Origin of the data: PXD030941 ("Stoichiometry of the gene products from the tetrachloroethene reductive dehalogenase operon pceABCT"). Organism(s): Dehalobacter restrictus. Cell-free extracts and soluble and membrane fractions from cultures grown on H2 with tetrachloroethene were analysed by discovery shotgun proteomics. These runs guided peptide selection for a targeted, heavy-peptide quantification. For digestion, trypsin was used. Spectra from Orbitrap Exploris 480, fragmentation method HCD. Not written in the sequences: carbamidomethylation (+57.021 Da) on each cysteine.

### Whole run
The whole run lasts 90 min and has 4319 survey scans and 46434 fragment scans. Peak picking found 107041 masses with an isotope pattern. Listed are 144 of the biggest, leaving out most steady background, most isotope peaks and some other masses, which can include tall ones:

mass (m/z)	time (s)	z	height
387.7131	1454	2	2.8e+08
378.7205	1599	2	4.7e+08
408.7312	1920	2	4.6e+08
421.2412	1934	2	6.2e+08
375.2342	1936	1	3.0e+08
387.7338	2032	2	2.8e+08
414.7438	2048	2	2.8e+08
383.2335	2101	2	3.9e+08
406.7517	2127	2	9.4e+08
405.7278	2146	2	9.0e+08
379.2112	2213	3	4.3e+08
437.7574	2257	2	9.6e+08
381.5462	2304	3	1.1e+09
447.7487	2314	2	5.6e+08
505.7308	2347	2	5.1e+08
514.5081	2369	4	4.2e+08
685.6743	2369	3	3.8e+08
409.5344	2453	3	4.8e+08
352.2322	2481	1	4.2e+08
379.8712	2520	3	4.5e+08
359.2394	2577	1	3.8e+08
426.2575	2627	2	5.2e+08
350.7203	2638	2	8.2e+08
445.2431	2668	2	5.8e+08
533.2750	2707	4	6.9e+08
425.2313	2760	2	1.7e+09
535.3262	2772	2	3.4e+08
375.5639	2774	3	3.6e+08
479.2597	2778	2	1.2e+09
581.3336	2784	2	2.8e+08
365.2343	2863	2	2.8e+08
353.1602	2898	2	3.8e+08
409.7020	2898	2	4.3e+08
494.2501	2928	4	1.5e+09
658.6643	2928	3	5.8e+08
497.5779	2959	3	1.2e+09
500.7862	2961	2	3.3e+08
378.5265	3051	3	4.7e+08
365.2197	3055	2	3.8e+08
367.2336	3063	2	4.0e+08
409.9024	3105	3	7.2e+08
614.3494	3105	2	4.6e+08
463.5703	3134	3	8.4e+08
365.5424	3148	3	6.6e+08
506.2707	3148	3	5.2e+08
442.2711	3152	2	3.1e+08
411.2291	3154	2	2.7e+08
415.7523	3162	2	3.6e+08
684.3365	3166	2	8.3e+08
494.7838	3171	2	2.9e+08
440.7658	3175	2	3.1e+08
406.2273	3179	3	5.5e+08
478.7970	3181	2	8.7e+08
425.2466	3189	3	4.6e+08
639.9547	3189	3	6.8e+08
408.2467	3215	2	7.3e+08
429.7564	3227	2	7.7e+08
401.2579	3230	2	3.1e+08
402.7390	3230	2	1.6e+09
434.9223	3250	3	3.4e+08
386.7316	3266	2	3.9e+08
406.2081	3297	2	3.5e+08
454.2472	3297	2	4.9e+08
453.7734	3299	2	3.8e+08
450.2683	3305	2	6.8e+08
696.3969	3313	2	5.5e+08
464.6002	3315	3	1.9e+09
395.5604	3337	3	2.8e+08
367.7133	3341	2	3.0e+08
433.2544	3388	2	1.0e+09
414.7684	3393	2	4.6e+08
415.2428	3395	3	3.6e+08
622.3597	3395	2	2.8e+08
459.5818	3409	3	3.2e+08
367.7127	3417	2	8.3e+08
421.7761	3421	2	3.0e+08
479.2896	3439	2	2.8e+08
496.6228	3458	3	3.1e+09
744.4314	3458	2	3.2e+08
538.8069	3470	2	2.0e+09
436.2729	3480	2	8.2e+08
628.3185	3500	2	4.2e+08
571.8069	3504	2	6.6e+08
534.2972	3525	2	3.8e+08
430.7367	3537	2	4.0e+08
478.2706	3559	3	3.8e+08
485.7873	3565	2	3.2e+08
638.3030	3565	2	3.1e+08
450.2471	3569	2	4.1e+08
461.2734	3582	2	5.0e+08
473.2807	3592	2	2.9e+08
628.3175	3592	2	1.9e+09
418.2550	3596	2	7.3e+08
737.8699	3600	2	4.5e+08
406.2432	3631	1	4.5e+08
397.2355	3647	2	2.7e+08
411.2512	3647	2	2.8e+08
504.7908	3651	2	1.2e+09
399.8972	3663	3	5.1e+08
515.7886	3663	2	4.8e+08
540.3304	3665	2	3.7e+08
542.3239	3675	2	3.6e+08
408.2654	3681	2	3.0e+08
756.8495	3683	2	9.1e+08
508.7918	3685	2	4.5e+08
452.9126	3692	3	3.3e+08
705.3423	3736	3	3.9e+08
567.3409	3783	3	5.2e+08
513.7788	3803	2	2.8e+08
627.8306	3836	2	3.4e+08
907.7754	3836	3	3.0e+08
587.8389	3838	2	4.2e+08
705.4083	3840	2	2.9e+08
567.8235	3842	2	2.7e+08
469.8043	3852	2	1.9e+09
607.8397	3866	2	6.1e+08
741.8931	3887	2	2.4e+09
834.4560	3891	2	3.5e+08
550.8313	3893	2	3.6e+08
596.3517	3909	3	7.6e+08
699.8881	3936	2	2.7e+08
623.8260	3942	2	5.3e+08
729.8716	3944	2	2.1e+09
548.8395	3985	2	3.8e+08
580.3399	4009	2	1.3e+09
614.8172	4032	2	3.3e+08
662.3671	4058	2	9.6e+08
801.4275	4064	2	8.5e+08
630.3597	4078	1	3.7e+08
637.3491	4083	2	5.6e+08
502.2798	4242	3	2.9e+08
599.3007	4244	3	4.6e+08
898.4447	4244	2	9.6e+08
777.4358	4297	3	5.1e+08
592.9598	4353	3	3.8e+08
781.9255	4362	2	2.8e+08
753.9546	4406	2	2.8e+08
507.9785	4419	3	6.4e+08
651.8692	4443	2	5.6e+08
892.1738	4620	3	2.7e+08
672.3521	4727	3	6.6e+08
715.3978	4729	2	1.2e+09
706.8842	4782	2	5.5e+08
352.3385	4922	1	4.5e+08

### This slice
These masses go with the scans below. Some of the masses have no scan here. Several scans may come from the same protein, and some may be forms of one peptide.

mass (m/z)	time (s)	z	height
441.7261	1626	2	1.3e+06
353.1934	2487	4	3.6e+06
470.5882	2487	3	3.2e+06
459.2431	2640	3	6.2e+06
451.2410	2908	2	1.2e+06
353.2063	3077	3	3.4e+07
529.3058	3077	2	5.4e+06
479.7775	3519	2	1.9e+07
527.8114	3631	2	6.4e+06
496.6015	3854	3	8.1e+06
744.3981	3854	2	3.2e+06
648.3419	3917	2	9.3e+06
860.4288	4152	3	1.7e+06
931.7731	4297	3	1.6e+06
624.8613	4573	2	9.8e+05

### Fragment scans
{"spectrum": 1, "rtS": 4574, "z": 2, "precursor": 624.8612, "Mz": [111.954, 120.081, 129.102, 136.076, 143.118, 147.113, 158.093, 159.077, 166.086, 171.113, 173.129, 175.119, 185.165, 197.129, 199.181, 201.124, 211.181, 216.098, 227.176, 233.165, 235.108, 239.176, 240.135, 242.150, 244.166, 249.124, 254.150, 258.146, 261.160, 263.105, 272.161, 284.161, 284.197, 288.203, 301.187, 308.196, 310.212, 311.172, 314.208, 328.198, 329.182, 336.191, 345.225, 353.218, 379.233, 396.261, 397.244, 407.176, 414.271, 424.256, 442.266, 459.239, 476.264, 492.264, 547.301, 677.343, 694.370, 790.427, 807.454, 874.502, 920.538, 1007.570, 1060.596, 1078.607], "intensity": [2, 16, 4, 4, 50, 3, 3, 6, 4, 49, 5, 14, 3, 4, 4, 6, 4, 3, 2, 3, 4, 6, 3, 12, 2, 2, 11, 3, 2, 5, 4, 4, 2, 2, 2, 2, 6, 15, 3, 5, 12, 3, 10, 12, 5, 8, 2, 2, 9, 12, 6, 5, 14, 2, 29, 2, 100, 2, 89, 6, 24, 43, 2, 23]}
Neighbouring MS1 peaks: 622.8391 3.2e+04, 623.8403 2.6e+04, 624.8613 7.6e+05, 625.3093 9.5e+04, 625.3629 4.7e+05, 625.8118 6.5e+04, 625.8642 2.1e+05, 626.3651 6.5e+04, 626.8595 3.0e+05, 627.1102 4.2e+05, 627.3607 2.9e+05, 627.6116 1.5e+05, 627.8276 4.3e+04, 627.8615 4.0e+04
Ranked matches:
* GLASLIFAMGIR (almost certain)
Protein: DNA ligase (ligA, A0A857DJJ1)
Identified fragments:
| m/z | ion |
|---|---|
| 694.370 | y6 |
| 807.454 | y7 |
| 143.118 | a2 |
| 171.113 | b2 |
| 1007.570 | y9 |
| 547.301 | y5 |
| 920.538 | y8 |
| 1078.607 | y10 |
| 120.081 | imm(F) |
| 311.172 | b4-H2O |
| 175.119 | y1 |
| 476.264 | y4 |
| 424.256 | b5-H2O |
| 329.182 | b4 |
| 242.150 | b3 |
| 254.150 | int LAS-H2O |
| 345.225 | y3 |
| 414.271 | a5 |
| 442.266 | b5 |
| 201.124 | int SL |
| 159.077 | int AS |
| 173.129 | int SL-CO |
| 459.239 | y4-NH3 |
| 328.198 | y3-NH3 |
| 272.161 | int LAS |
| 199.181 | int LI-CO |
| 158.093 | y1-NH3 |
| 233.165 | int IF-CO |
| 314.208 | int SLI |
| 677.343 | y6-NH3 |
| 790.427 | y7-NH3 |
| 1060.596 | y10-H2O |
| 301.187 | a4 |
| 261.160 | int IF |
| 407.176 | int FAMG |
| 288.203 | y2 |
| 227.176 | int LI |

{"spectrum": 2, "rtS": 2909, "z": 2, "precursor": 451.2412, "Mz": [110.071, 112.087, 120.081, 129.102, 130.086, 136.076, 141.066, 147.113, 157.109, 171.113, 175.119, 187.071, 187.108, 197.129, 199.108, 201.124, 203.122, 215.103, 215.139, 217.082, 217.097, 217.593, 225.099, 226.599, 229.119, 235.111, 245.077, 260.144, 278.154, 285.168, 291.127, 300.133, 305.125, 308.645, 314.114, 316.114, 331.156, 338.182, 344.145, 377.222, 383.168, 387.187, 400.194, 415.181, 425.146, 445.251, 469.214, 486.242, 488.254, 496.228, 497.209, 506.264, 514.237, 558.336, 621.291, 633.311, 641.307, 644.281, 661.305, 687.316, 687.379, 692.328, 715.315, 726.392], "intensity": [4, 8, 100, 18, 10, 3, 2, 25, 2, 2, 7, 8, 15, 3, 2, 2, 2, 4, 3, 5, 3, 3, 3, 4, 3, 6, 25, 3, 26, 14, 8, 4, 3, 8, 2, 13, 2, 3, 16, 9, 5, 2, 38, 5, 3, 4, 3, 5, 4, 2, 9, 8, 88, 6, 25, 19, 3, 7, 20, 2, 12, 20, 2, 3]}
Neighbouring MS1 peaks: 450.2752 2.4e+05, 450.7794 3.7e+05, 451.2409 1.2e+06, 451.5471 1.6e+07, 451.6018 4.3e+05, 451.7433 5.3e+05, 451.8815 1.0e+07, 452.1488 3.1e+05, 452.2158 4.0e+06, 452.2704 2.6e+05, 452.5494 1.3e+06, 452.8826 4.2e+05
Ranked matches:
* DVEINVGR (about even)
Protein: DNA ligase (ligA, A0A857DJJ1), if the peptide is right
Identified fragments:
| m/z | ion |
|---|---|
| 344.145 | b3 |
| 187.108 | a2 |
| 687.379 | y6 |
| 112.087 | imm(R-NH3) |
| 175.119 | y1 |
| 558.336 | y5 |
| 215.103 | b2 |
| 445.251 | y4 |
| 157.109 | y1-H2O |
Another precursor seems to contribute: RQDNFADEVMK (3+), giving y1 147.113, y2 278.154, b2 285.168, y3 377.222, b3 400.194, y4 506.264, b4 514.237, y5 621.291, b5 661.305, y6 692.328

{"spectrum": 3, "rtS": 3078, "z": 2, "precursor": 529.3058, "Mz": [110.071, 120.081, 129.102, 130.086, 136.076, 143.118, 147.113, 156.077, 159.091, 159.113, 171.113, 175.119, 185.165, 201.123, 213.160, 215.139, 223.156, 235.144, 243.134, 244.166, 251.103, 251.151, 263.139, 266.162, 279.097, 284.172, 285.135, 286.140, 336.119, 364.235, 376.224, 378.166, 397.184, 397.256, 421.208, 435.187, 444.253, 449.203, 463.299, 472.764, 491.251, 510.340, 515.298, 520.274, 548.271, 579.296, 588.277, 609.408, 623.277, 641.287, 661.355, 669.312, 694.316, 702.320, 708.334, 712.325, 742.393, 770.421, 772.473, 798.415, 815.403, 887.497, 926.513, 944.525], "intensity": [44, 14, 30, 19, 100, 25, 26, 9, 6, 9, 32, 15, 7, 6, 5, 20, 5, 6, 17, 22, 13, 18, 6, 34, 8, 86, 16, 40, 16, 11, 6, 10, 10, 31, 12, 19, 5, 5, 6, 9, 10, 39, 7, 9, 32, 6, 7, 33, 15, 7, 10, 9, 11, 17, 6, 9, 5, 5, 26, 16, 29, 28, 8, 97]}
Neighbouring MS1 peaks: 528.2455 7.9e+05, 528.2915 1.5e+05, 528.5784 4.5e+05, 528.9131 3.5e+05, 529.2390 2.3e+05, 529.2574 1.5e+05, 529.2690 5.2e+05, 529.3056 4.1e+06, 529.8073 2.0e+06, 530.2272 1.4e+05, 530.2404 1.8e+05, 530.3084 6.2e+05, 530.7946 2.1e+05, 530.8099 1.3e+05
Ranked matches:
* IGDYVLIHK (almost certain)
Protein: DNA ligase (ligA, A0A857DJJ1)
Identified fragments:
| m/z | ion |
|---|---|
| 136.076 | imm(Y) |
| 944.525 | y8 |
| 284.172 | y2 |
| 110.071 | imm(H) |
| 286.140 | b3 |
| 510.340 | y4 |
| 266.162 | y2-H2O |
| 609.408 | y5 |
| 171.113 | b2 |
| 548.271 | b5 |
| 397.256 | y3 |
| 129.102 | y1-H2O |
| 887.497 | y7 |
| 772.473 | y6 |
| 147.113 | y1 |
| 143.118 | a2 |
| 435.187 | int GDYV |
| 130.086 | y1-NH3 |
| 251.151 | int IH |
| 336.119 | int GDY |
| 251.103 | int DY-CO |
| 421.208 | a4 |
| 364.235 | int LIH |
| 491.251 | int DYVL |
| 661.355 | b6 |
| 378.166 | int DYV |
| 520.274 | a5 |
| 472.764 | y8^2+ |
| 279.097 | int DY |
| 926.513 | y8-H2O |
| 185.165 | int VL-CO |
| 263.139 | int YV |
| 376.224 | int YVL |
| 235.144 | int YV-CO |
| 449.203 | b4 |
| 444.253 | y7^2+ |
| 213.160 | int VL |
| 223.156 | int IH-CO |
Another precursor seems to contribute: EERPEAYEWM[Oxidation]VK (3+), giving y4 579.296, b5 641.287, y5 708.334, b6 712.325

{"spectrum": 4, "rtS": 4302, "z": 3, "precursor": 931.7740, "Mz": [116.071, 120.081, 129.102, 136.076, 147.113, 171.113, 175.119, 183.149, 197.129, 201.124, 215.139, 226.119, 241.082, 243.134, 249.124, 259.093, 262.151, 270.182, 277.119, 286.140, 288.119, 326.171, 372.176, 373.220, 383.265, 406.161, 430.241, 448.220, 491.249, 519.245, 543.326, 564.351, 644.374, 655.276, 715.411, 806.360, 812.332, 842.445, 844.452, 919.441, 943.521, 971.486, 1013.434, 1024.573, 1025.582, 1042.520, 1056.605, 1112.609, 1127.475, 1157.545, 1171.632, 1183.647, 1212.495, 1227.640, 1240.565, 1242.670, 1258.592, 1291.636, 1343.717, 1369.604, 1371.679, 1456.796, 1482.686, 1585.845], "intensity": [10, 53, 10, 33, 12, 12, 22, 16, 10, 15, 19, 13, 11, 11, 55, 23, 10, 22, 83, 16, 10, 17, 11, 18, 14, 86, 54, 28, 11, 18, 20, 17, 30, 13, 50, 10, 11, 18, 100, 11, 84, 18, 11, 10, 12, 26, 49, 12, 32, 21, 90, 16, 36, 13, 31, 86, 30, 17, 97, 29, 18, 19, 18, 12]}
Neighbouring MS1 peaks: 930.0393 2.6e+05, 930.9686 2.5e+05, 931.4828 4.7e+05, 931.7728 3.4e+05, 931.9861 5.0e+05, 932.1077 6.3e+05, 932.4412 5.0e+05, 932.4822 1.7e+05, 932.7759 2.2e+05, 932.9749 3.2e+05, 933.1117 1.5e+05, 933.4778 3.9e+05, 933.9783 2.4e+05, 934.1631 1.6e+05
Ranked matches:
* ANYHYYGLDDPILTDAEYDLYLR (almost certain)
Protein: DNA ligase (ligA, A0A857DJJ1)
Identified fragments:
| m/z | ion |
|---|---|
| 1212.495 | b10 |
| 136.076 | imm(Y) |
| 1258.592 | y10 |
| 1042.520 | y8 |
| 175.119 | y1 |
| 1157.545 | y9 |
| 1371.679 | y11 |
| 842.445 | y6 |
| 971.486 | y7 |
| 564.351 | y4 |
| 655.276 | b11^2+ |
| 812.332 | b6 |

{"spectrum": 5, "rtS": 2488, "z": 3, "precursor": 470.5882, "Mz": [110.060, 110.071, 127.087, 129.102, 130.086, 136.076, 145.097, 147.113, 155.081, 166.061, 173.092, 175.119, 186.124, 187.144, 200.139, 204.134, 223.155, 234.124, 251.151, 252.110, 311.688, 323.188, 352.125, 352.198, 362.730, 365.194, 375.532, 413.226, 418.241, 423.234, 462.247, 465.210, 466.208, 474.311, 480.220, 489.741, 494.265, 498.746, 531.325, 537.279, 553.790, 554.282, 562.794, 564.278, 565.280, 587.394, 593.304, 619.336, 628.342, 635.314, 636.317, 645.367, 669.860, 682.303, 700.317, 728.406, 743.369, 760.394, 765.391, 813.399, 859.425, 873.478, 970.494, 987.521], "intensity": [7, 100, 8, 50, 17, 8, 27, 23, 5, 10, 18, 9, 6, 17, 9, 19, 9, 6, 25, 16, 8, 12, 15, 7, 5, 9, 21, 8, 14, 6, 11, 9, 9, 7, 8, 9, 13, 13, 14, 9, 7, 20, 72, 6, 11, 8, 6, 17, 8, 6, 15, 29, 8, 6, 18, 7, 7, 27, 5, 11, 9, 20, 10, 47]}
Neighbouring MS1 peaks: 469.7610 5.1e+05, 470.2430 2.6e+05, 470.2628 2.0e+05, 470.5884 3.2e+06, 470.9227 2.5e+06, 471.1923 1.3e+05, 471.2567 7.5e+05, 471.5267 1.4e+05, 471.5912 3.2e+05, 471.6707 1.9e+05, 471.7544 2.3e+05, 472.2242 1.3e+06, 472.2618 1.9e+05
Ranked matches:
* ATLHNLDNIRDK (almost certain)
Protein: DNA ligase (ligA, A0A857DJJ1)
Identified fragments:
| m/z | ion |
|---|---|
| 110.071 | imm(H) |
| 562.794 | y9^2+ |
| 129.102 | y1-H2O |
| 987.521 | y8 |
| 645.367 | y5 |
| 760.394 | y6 |
| 145.097 | a2 |
| 251.151 | int LH |
| 147.113 | y1 |
| 375.532 | y9^3+ |
| 554.282 | y9-NH3^2+ |
| 873.478 | y7 |
| 173.092 | b2 |
| 130.086 | y1-NH3 |
| 619.336 | y10^2+ |
| 252.110 | int HN |
| 531.325 | y4 |
| 418.241 | y3 |
| 494.265 | y8^2+ |
| 323.188 | y5^2+ |
| 970.494 | y8-NH3 |
| 365.194 | int LHN |
| 223.155 | int LH-CO |
| 537.279 | b5 |
| 413.226 | y10^3+ |
| 480.220 | int HNLD |
| 669.860 | y11^2+ |
| 628.342 | y5-NH3 |
| 553.790 | y9-H2O^2+ |
| 352.198 | int TLH |
| 743.369 | y6-NH3 |
| 423.234 | b4 |
| 765.391 | b7 |
| 155.081 | b2-H2O |

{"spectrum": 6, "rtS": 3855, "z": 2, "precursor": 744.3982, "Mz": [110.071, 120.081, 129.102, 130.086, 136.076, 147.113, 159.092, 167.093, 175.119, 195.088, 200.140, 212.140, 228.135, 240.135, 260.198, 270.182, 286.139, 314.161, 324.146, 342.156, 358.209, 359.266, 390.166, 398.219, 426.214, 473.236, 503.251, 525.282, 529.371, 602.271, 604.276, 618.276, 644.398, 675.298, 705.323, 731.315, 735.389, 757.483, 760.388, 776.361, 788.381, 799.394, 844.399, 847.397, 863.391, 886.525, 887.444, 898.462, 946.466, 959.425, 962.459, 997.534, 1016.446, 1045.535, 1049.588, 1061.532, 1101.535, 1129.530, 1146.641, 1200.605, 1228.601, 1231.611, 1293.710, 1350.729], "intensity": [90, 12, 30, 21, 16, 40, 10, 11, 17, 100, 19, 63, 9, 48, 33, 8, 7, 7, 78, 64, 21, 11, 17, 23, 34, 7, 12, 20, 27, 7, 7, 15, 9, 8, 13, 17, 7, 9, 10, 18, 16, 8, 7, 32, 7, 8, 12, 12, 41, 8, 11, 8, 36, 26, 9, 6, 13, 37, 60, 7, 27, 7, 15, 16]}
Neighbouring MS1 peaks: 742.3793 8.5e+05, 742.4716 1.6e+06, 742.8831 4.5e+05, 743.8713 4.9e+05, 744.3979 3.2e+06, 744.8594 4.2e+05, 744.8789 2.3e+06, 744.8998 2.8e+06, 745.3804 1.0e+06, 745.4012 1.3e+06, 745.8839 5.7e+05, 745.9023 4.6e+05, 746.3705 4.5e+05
Ranked matches:
* HGFPYEIDGLVIK (almost certain)
Protein: DNA ligase (ligA, A0A857DJJ1)
Identified fragments:
| m/z | ion |
|---|---|
| 195.088 | b2 |
| 110.071 | imm(H) |
| 324.146 | b3-H2O |
| 342.156 | b3 |
| 1146.641 | y10 |
| 147.113 | y1 |
| 1129.530 | b10 |
| 1016.446 | b9 |
| 260.198 | y2 |
| 129.102 | y1-H2O |
| 529.371 | y5 |
| 1228.601 | b11 |
| 130.086 | y1-NH3 |
| 731.315 | b6 |
| 390.166 | int PYE |
| 136.076 | imm(Y) |
| 1350.729 | y12 |
| 1293.710 | y11 |
| 618.276 | int PYEID |
| 1101.535 | a10 |
| 120.081 | imm(F) |
| 503.251 | int PYEI |
| 359.266 | y3 |
| 167.093 | a2 |
| 644.398 | y6 |
| 757.483 | y7 |
| 1049.588 | y9 |
| 959.425 | b8 |
| 886.525 | y8 |
| 675.298 | int PYEIDG |
| 270.182 | int GLV |
| 1200.605 | a11 |
| 286.139 | int IDG |
| 735.389 | prec-H2O^2+ |
| 314.161 | a3 |
| 602.271 | b5 |
| 844.399 | b7 |

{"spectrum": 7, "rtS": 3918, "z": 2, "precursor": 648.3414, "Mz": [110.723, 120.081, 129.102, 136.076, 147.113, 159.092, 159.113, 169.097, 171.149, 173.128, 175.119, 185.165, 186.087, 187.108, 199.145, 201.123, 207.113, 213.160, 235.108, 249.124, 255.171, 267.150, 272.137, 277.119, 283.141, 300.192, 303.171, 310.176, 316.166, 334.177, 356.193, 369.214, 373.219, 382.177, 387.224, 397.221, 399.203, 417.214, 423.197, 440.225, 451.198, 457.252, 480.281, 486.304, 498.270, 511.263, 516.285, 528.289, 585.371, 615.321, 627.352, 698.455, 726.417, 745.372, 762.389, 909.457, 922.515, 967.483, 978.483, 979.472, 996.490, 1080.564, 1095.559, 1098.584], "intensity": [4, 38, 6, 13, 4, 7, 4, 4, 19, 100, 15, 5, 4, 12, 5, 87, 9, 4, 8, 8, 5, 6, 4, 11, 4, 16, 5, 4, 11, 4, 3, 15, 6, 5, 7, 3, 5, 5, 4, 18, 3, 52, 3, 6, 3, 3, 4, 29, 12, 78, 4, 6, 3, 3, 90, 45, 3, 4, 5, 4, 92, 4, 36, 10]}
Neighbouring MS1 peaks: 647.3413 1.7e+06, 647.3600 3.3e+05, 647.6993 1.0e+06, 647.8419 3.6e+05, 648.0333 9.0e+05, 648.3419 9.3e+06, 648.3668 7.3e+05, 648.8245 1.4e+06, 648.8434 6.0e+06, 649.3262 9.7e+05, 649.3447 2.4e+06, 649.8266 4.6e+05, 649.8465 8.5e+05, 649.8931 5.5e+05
Ranked matches:
* SIVSFFSAPANR (almost certain)
Protein: DNA ligase (ligA, A0A857DJJ1)
Identified fragments:
| m/z | ion |
|---|---|
| 173.128 | a2 |
| 996.490 | y9 |
| 762.389 | y7 |
| 201.123 | b2 |
| 615.321 | y6 |
| 457.252 | y4 |
| 909.457 | y8 |
| 120.081 | imm(F) |
| 1095.559 | y10 |
| 528.289 | y5 |
| 440.225 | y4-NH3 |
| 300.192 | b3 |
| 175.119 | y1 |
| 369.214 | b4-H2O |
| 187.108 | int VS |
| 316.166 | int VSF-H2O |
| 207.113 | int SF-CO |
| 235.108 | int SF |
| 387.224 | b4 |
| 382.177 | int SFF |
| 978.483 | y9-H2O |
| 185.165 | int IV-CO |
| 979.472 | y9-NH3 |
| 334.177 | int VSF |
| 516.285 | b5-H2O |
| 213.160 | int IV |
| 186.087 | int AN |
| 169.097 | int AP |
| 283.141 | int PAN |
| 159.113 | int VS-CO |
| 272.137 | y2-NH3 |
| 511.263 | y5-NH3 |

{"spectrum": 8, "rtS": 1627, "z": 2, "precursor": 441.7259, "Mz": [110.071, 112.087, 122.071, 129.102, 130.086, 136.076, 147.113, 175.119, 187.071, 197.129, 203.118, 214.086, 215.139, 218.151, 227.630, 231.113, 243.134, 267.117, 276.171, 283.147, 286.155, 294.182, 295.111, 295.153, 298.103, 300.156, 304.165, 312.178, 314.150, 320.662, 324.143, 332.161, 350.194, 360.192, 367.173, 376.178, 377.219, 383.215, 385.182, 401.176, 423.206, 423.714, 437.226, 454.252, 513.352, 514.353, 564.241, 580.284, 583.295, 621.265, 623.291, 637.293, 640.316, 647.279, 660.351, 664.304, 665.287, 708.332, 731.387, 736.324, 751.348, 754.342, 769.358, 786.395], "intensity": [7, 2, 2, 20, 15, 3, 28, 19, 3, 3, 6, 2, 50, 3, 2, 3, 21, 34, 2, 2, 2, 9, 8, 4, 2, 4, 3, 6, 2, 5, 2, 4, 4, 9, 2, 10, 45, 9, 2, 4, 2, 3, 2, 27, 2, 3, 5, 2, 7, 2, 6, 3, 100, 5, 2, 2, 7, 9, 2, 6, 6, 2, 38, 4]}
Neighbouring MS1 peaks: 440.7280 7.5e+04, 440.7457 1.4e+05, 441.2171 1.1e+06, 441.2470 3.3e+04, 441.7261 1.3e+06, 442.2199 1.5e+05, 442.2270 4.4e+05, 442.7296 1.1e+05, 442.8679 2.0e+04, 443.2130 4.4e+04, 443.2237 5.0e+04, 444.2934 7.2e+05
Ranked matches:
* LEGEAAHR (almost certain)
Protein: DNA ligase (ligA, A0A857DJJ1)
Identified fragments:
| m/z | ion |
|---|---|
| 640.316 | y6 |
| 215.139 | a2 |
| 769.358 | y7 |
| 454.252 | y4 |
| 243.134 | b2 |
| 175.119 | y1 |
| 376.178 | y7-H2O^2+ |
| 383.215 | y3 |
| 708.332 | b7 |
| 583.295 | y5 |
| 110.071 | imm(H) |
| 751.348 | y7-H2O |
| 623.291 | y6-NH3 |
| 312.178 | y2 |
| 320.662 | y6^2+ |
| 295.153 | y2-NH3 |
| 300.156 | b3 |
| 187.071 | int EG |
| 385.182 | y7^2+ |
| 227.630 | y4^2+ |
| 437.226 | y4-NH3 |
| 283.147 | y5-H2O^2+ |
| 112.087 | imm(R-NH3) |
Another precursor seems to contribute: RDEYTAK (2+), giving y1 147.113, y2 218.151, b3 401.176, b4 564.241, b5 665.287, b6 736.324

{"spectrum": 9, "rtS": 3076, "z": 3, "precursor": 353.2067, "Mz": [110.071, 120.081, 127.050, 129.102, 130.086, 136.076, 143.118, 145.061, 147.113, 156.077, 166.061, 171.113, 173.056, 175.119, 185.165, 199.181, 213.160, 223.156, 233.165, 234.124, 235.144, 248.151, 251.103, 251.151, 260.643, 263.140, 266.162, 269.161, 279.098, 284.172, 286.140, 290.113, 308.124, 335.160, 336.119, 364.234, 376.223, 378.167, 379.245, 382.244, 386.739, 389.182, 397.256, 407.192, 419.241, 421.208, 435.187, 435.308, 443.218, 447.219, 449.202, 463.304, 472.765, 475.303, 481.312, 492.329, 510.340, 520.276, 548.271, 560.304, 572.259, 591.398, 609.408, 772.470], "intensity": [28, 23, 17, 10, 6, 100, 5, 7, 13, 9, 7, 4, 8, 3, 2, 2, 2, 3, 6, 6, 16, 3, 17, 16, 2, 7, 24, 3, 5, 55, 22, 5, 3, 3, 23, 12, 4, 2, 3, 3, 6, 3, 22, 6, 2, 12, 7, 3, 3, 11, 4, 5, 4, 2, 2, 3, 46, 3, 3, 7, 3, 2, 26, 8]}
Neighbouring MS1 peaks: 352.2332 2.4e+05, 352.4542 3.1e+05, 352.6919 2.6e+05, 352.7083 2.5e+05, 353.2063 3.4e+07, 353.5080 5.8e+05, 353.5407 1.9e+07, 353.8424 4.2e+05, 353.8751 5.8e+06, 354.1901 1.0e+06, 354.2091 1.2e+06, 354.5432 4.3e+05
The same neutral mass as scan 3, at another charge and at about the same time. The peaks in common include that scan's b5, y1, y2, y3, y4, y5, y6 and y8^2+.
Ranked matches:
* IGDYVLIHK (almost certain)
Protein: DNA ligase (ligA, A0A857DJJ1)
Identified fragments:
| m/z | ion |
|---|---|
| 136.076 | imm(Y) |
| 284.172 | y2 |
| 510.340 | y4 |
| 110.071 | imm(H) |
| 609.408 | y5 |
| 266.162 | y2-H2O |
| 336.119 | int GDY |
| 286.140 | b3 |
| 397.256 | y3 |
| 251.103 | int DY-CO |
| 251.151 | int IH |
| 235.144 | int YV-CO |
| 147.113 | y1 |
| 421.208 | a4 |
| 364.234 | int LIH |
| 129.102 | y1-H2O |
| 173.056 | int GD |
| 772.470 | y6 |
| 263.140 | int YV |
| 145.061 | int GD-CO |
| 435.187 | int GDYV |
| 130.086 | y1-NH3 |
| 386.739 | y6^2+ |
| 279.098 | int DY |
| 143.118 | a2 |
| 463.304 | int VLIH |
| 472.765 | y8^2+ |
| 449.202 | b4 |
| 376.223 | int YVL |
| 171.113 | b2 |
| 379.245 | y3-H2O |
| 223.156 | int IH-CO |
| 548.271 | b5 |
| 492.329 | y4-H2O |
| 520.276 | a5 |
| 185.165 | int VL-CO |
| 213.160 | int VL |
| 378.167 | int DYV |

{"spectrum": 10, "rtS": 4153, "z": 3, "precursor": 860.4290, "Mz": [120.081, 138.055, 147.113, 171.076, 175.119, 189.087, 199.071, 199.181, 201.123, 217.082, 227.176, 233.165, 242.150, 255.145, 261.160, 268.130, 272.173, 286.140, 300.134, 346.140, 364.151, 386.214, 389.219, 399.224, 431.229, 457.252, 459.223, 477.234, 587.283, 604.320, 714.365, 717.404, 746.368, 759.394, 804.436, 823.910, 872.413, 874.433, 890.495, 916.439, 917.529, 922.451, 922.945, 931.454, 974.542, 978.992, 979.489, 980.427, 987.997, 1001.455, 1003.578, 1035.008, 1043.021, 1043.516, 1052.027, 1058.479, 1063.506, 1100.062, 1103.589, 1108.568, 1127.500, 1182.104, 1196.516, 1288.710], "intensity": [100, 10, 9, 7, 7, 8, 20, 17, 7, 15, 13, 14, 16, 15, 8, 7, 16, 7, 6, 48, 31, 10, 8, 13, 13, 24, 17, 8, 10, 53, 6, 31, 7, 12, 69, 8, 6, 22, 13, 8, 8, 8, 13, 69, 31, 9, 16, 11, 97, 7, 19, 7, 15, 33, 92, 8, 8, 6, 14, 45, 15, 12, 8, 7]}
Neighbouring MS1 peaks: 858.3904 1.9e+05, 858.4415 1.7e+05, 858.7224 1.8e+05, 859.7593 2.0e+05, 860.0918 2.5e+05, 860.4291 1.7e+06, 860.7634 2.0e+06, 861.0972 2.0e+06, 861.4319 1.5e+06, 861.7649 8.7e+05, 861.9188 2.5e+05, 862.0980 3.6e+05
Ranked matches:
* ESFLQLNTEREEEGLSLFANPR (almost certain)
Protein: DNA ligase (ligA, A0A857DJJ1)
Identified fragments:
| m/z | ion |
|---|---|
| 120.081 | imm(F) |
| 987.997 | y17^2+ |
| 1052.027 | y18^2+ |
| 804.436 | y7 |
| 931.454 | y16^2+ |
| 604.320 | y5 |
| 346.140 | b3-H2O |
| 1108.568 | y19^2+ |
| 1043.516 | y18-NH3^2+ |
| 974.542 | y9 |
| 364.151 | b3 |
| 717.404 | y6 |
| 457.252 | y4 |
| 874.433 | y15^2+ |
| 199.071 | b2-H2O |
| 459.223 | b4-H2O |
| 272.173 | y2 |
| 242.150 | int LQ |
| 979.489 | y17-H2O^2+ M+1 |
| 217.082 | b2 |
| 255.145 | y2-NH3 |
| 1043.021 | y18-H2O^2+ |
| 1103.589 | y10 |
| 233.165 | int FL-CO |
| 922.945 | b16-H2O^2+ |
| 1182.104 | y20^2+ |
| 759.394 | y13^2+ |
| 587.283 | b5-H2O |
| 386.214 | y3 |
| 978.992 | y17-H2O^2+ |
| 189.087 | a2 |
| 477.234 | b4 |
| 922.451 | y16-H2O^2+ |
| 823.910 | y14^2+ |
| 916.439 | b8-NH3 |
| 261.160 | int FL |
| 389.219 | int FLQ |
| 201.123 | int LS |
| 175.119 | y1 |
| 1100.062 | y19-NH3^2+ |

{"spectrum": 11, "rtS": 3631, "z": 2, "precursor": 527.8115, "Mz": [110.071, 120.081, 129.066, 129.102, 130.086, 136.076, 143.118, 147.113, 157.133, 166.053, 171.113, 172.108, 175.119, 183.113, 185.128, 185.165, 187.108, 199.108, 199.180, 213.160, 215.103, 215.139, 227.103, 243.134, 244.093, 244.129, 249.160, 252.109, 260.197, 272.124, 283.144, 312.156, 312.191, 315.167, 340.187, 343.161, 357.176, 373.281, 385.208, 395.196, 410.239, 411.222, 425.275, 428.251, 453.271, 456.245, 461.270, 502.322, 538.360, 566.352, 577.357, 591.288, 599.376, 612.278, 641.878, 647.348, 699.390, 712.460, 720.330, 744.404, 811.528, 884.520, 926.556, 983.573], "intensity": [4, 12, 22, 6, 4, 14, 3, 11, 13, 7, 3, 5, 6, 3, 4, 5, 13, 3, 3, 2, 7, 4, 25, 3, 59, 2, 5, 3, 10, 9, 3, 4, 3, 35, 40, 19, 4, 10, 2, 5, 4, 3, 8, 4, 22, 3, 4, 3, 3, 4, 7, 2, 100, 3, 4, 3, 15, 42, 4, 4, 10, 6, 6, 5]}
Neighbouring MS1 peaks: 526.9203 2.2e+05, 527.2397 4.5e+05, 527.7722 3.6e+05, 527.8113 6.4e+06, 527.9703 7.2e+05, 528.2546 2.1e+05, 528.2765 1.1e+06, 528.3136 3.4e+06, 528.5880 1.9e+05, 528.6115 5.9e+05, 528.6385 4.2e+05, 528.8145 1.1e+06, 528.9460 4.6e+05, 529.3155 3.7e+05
Ranked matches:
* AGDVIPEIIK (almost certain)
Protein: DNA ligase (ligA, A0A857DJJ1)
Identified fragments:
| m/z | ion |
|---|---|
| 599.376 | y5 |
| 244.093 | b3 |
| 712.460 | y6 |
| 340.187 | int IPE |
| 315.167 | a4 |
| 227.103 | int PE |
| 129.066 | b2 |
| 453.271 | int IPEI |
| 343.161 | b4 |
| 187.108 | int DV-CO |
| 147.113 | y1 |
| 373.281 | y3 |
| 811.528 | y7 |
| 260.197 | y2 |
| 272.124 | int GDV |
| 215.103 | int DV |
| 926.556 | y8 |
| 129.102 | y1-H2O |
| 185.165 | int VI-CO |
| 983.573 | y9 |
| 428.251 | a5 |
| 130.086 | y1-NH3 |
| 215.139 | int EI-CO |
| 502.322 | y4 |
| 243.134 | int EI |
| 199.108 | int PE-CO |
| 456.245 | b5 |
| 385.208 | int GDVI |
| 213.160 | int VI |

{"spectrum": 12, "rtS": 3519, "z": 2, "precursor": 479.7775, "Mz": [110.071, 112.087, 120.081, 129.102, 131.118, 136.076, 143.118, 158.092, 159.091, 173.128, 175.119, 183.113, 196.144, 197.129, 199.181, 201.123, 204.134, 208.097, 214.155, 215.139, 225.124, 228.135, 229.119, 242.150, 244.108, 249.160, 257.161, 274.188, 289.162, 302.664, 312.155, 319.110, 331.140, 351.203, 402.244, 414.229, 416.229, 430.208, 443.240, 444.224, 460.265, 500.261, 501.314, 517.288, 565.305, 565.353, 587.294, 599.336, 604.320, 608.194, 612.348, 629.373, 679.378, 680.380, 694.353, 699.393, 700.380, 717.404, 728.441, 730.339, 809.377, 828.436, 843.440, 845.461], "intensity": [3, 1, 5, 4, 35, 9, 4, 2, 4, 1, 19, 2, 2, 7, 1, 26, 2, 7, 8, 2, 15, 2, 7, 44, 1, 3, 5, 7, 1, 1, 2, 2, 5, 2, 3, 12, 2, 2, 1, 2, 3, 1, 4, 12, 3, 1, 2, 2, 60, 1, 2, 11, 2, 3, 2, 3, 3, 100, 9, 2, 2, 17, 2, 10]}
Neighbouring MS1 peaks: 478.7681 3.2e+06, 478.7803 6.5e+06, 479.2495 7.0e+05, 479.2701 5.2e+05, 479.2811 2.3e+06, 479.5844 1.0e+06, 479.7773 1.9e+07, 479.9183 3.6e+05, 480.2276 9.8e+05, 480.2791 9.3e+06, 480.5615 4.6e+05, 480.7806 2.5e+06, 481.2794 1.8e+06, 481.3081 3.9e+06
Ranked matches:
* LQISGWVR (almost certain)
Identified fragments:
| m/z | ion |
|---|---|
| 717.404 | y6 |
| 604.320 | y5 |
| 242.150 | b2 |
| 201.123 | int IS |
| 175.119 | y1 |
| 828.436 | y7-NH3 |
| 225.124 | b2-NH3 |
| 517.288 | y4 |
| 414.229 | y7-H2O^2+ |
| 845.461 | y7 |
| 214.155 | a2 |
| 274.188 | y2 |
| 331.140 | int SGW |
| 257.161 | y2-NH3 |
| 159.091 | imm(W) |
| 699.393 | y6-H2O |
| 460.265 | y3 |
| 700.380 | y6-NH3 |
| 587.294 | y5-NH3 |
| 430.208 | int SGWV |
| 158.092 | y1-NH3 |
| 444.224 | int ISGW |
| 183.113 | int IS-H2O |
| 302.664 | y5^2+ |
| 443.240 | y3-NH3 |
| 173.128 | int IS-CO |
| 244.108 | int GW |
| 112.087 | imm(R-NH3) |
| 500.261 | y4-NH3 |

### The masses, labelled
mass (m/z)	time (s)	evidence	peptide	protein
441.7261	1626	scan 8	LEGEAAHR	ligA
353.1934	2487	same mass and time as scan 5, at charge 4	ATLHNLDNIRDK	ligA
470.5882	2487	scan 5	ATLHNLDNIRDK	ligA
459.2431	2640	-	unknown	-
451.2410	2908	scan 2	DVEINVGR (uncertain)	ligA, if the peptide is right
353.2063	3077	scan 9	IGDYVLIHK	ligA
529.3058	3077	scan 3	IGDYVLIHK	ligA
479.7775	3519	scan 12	LQISGWVR	-
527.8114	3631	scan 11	AGDVIPEIIK	ligA
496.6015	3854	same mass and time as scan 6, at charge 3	HGFPYEIDGLVIK	ligA
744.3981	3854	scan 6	HGFPYEIDGLVIK	ligA
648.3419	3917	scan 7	SIVSFFSAPANR	ligA
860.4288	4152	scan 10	ESFLQLNTEREEEGLSLFANPR	ligA
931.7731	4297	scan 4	ANYHYYGLDDPILTDAEYDLYLR	ligA
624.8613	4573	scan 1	GLASLIFAMGIR	ligA

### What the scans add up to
- Scans 1, 3, 4, 5, 6, 7, 8, 9, 10 and 11: 9 peptides of DNA ligase (ligA, A0A857DJJ1). These scans cover residues 17-39, 178-199, 276-288, 354-365, 369-387, 416-423, 504-515 and 556-567 of its 666 residues. Scan 2 may belong here too.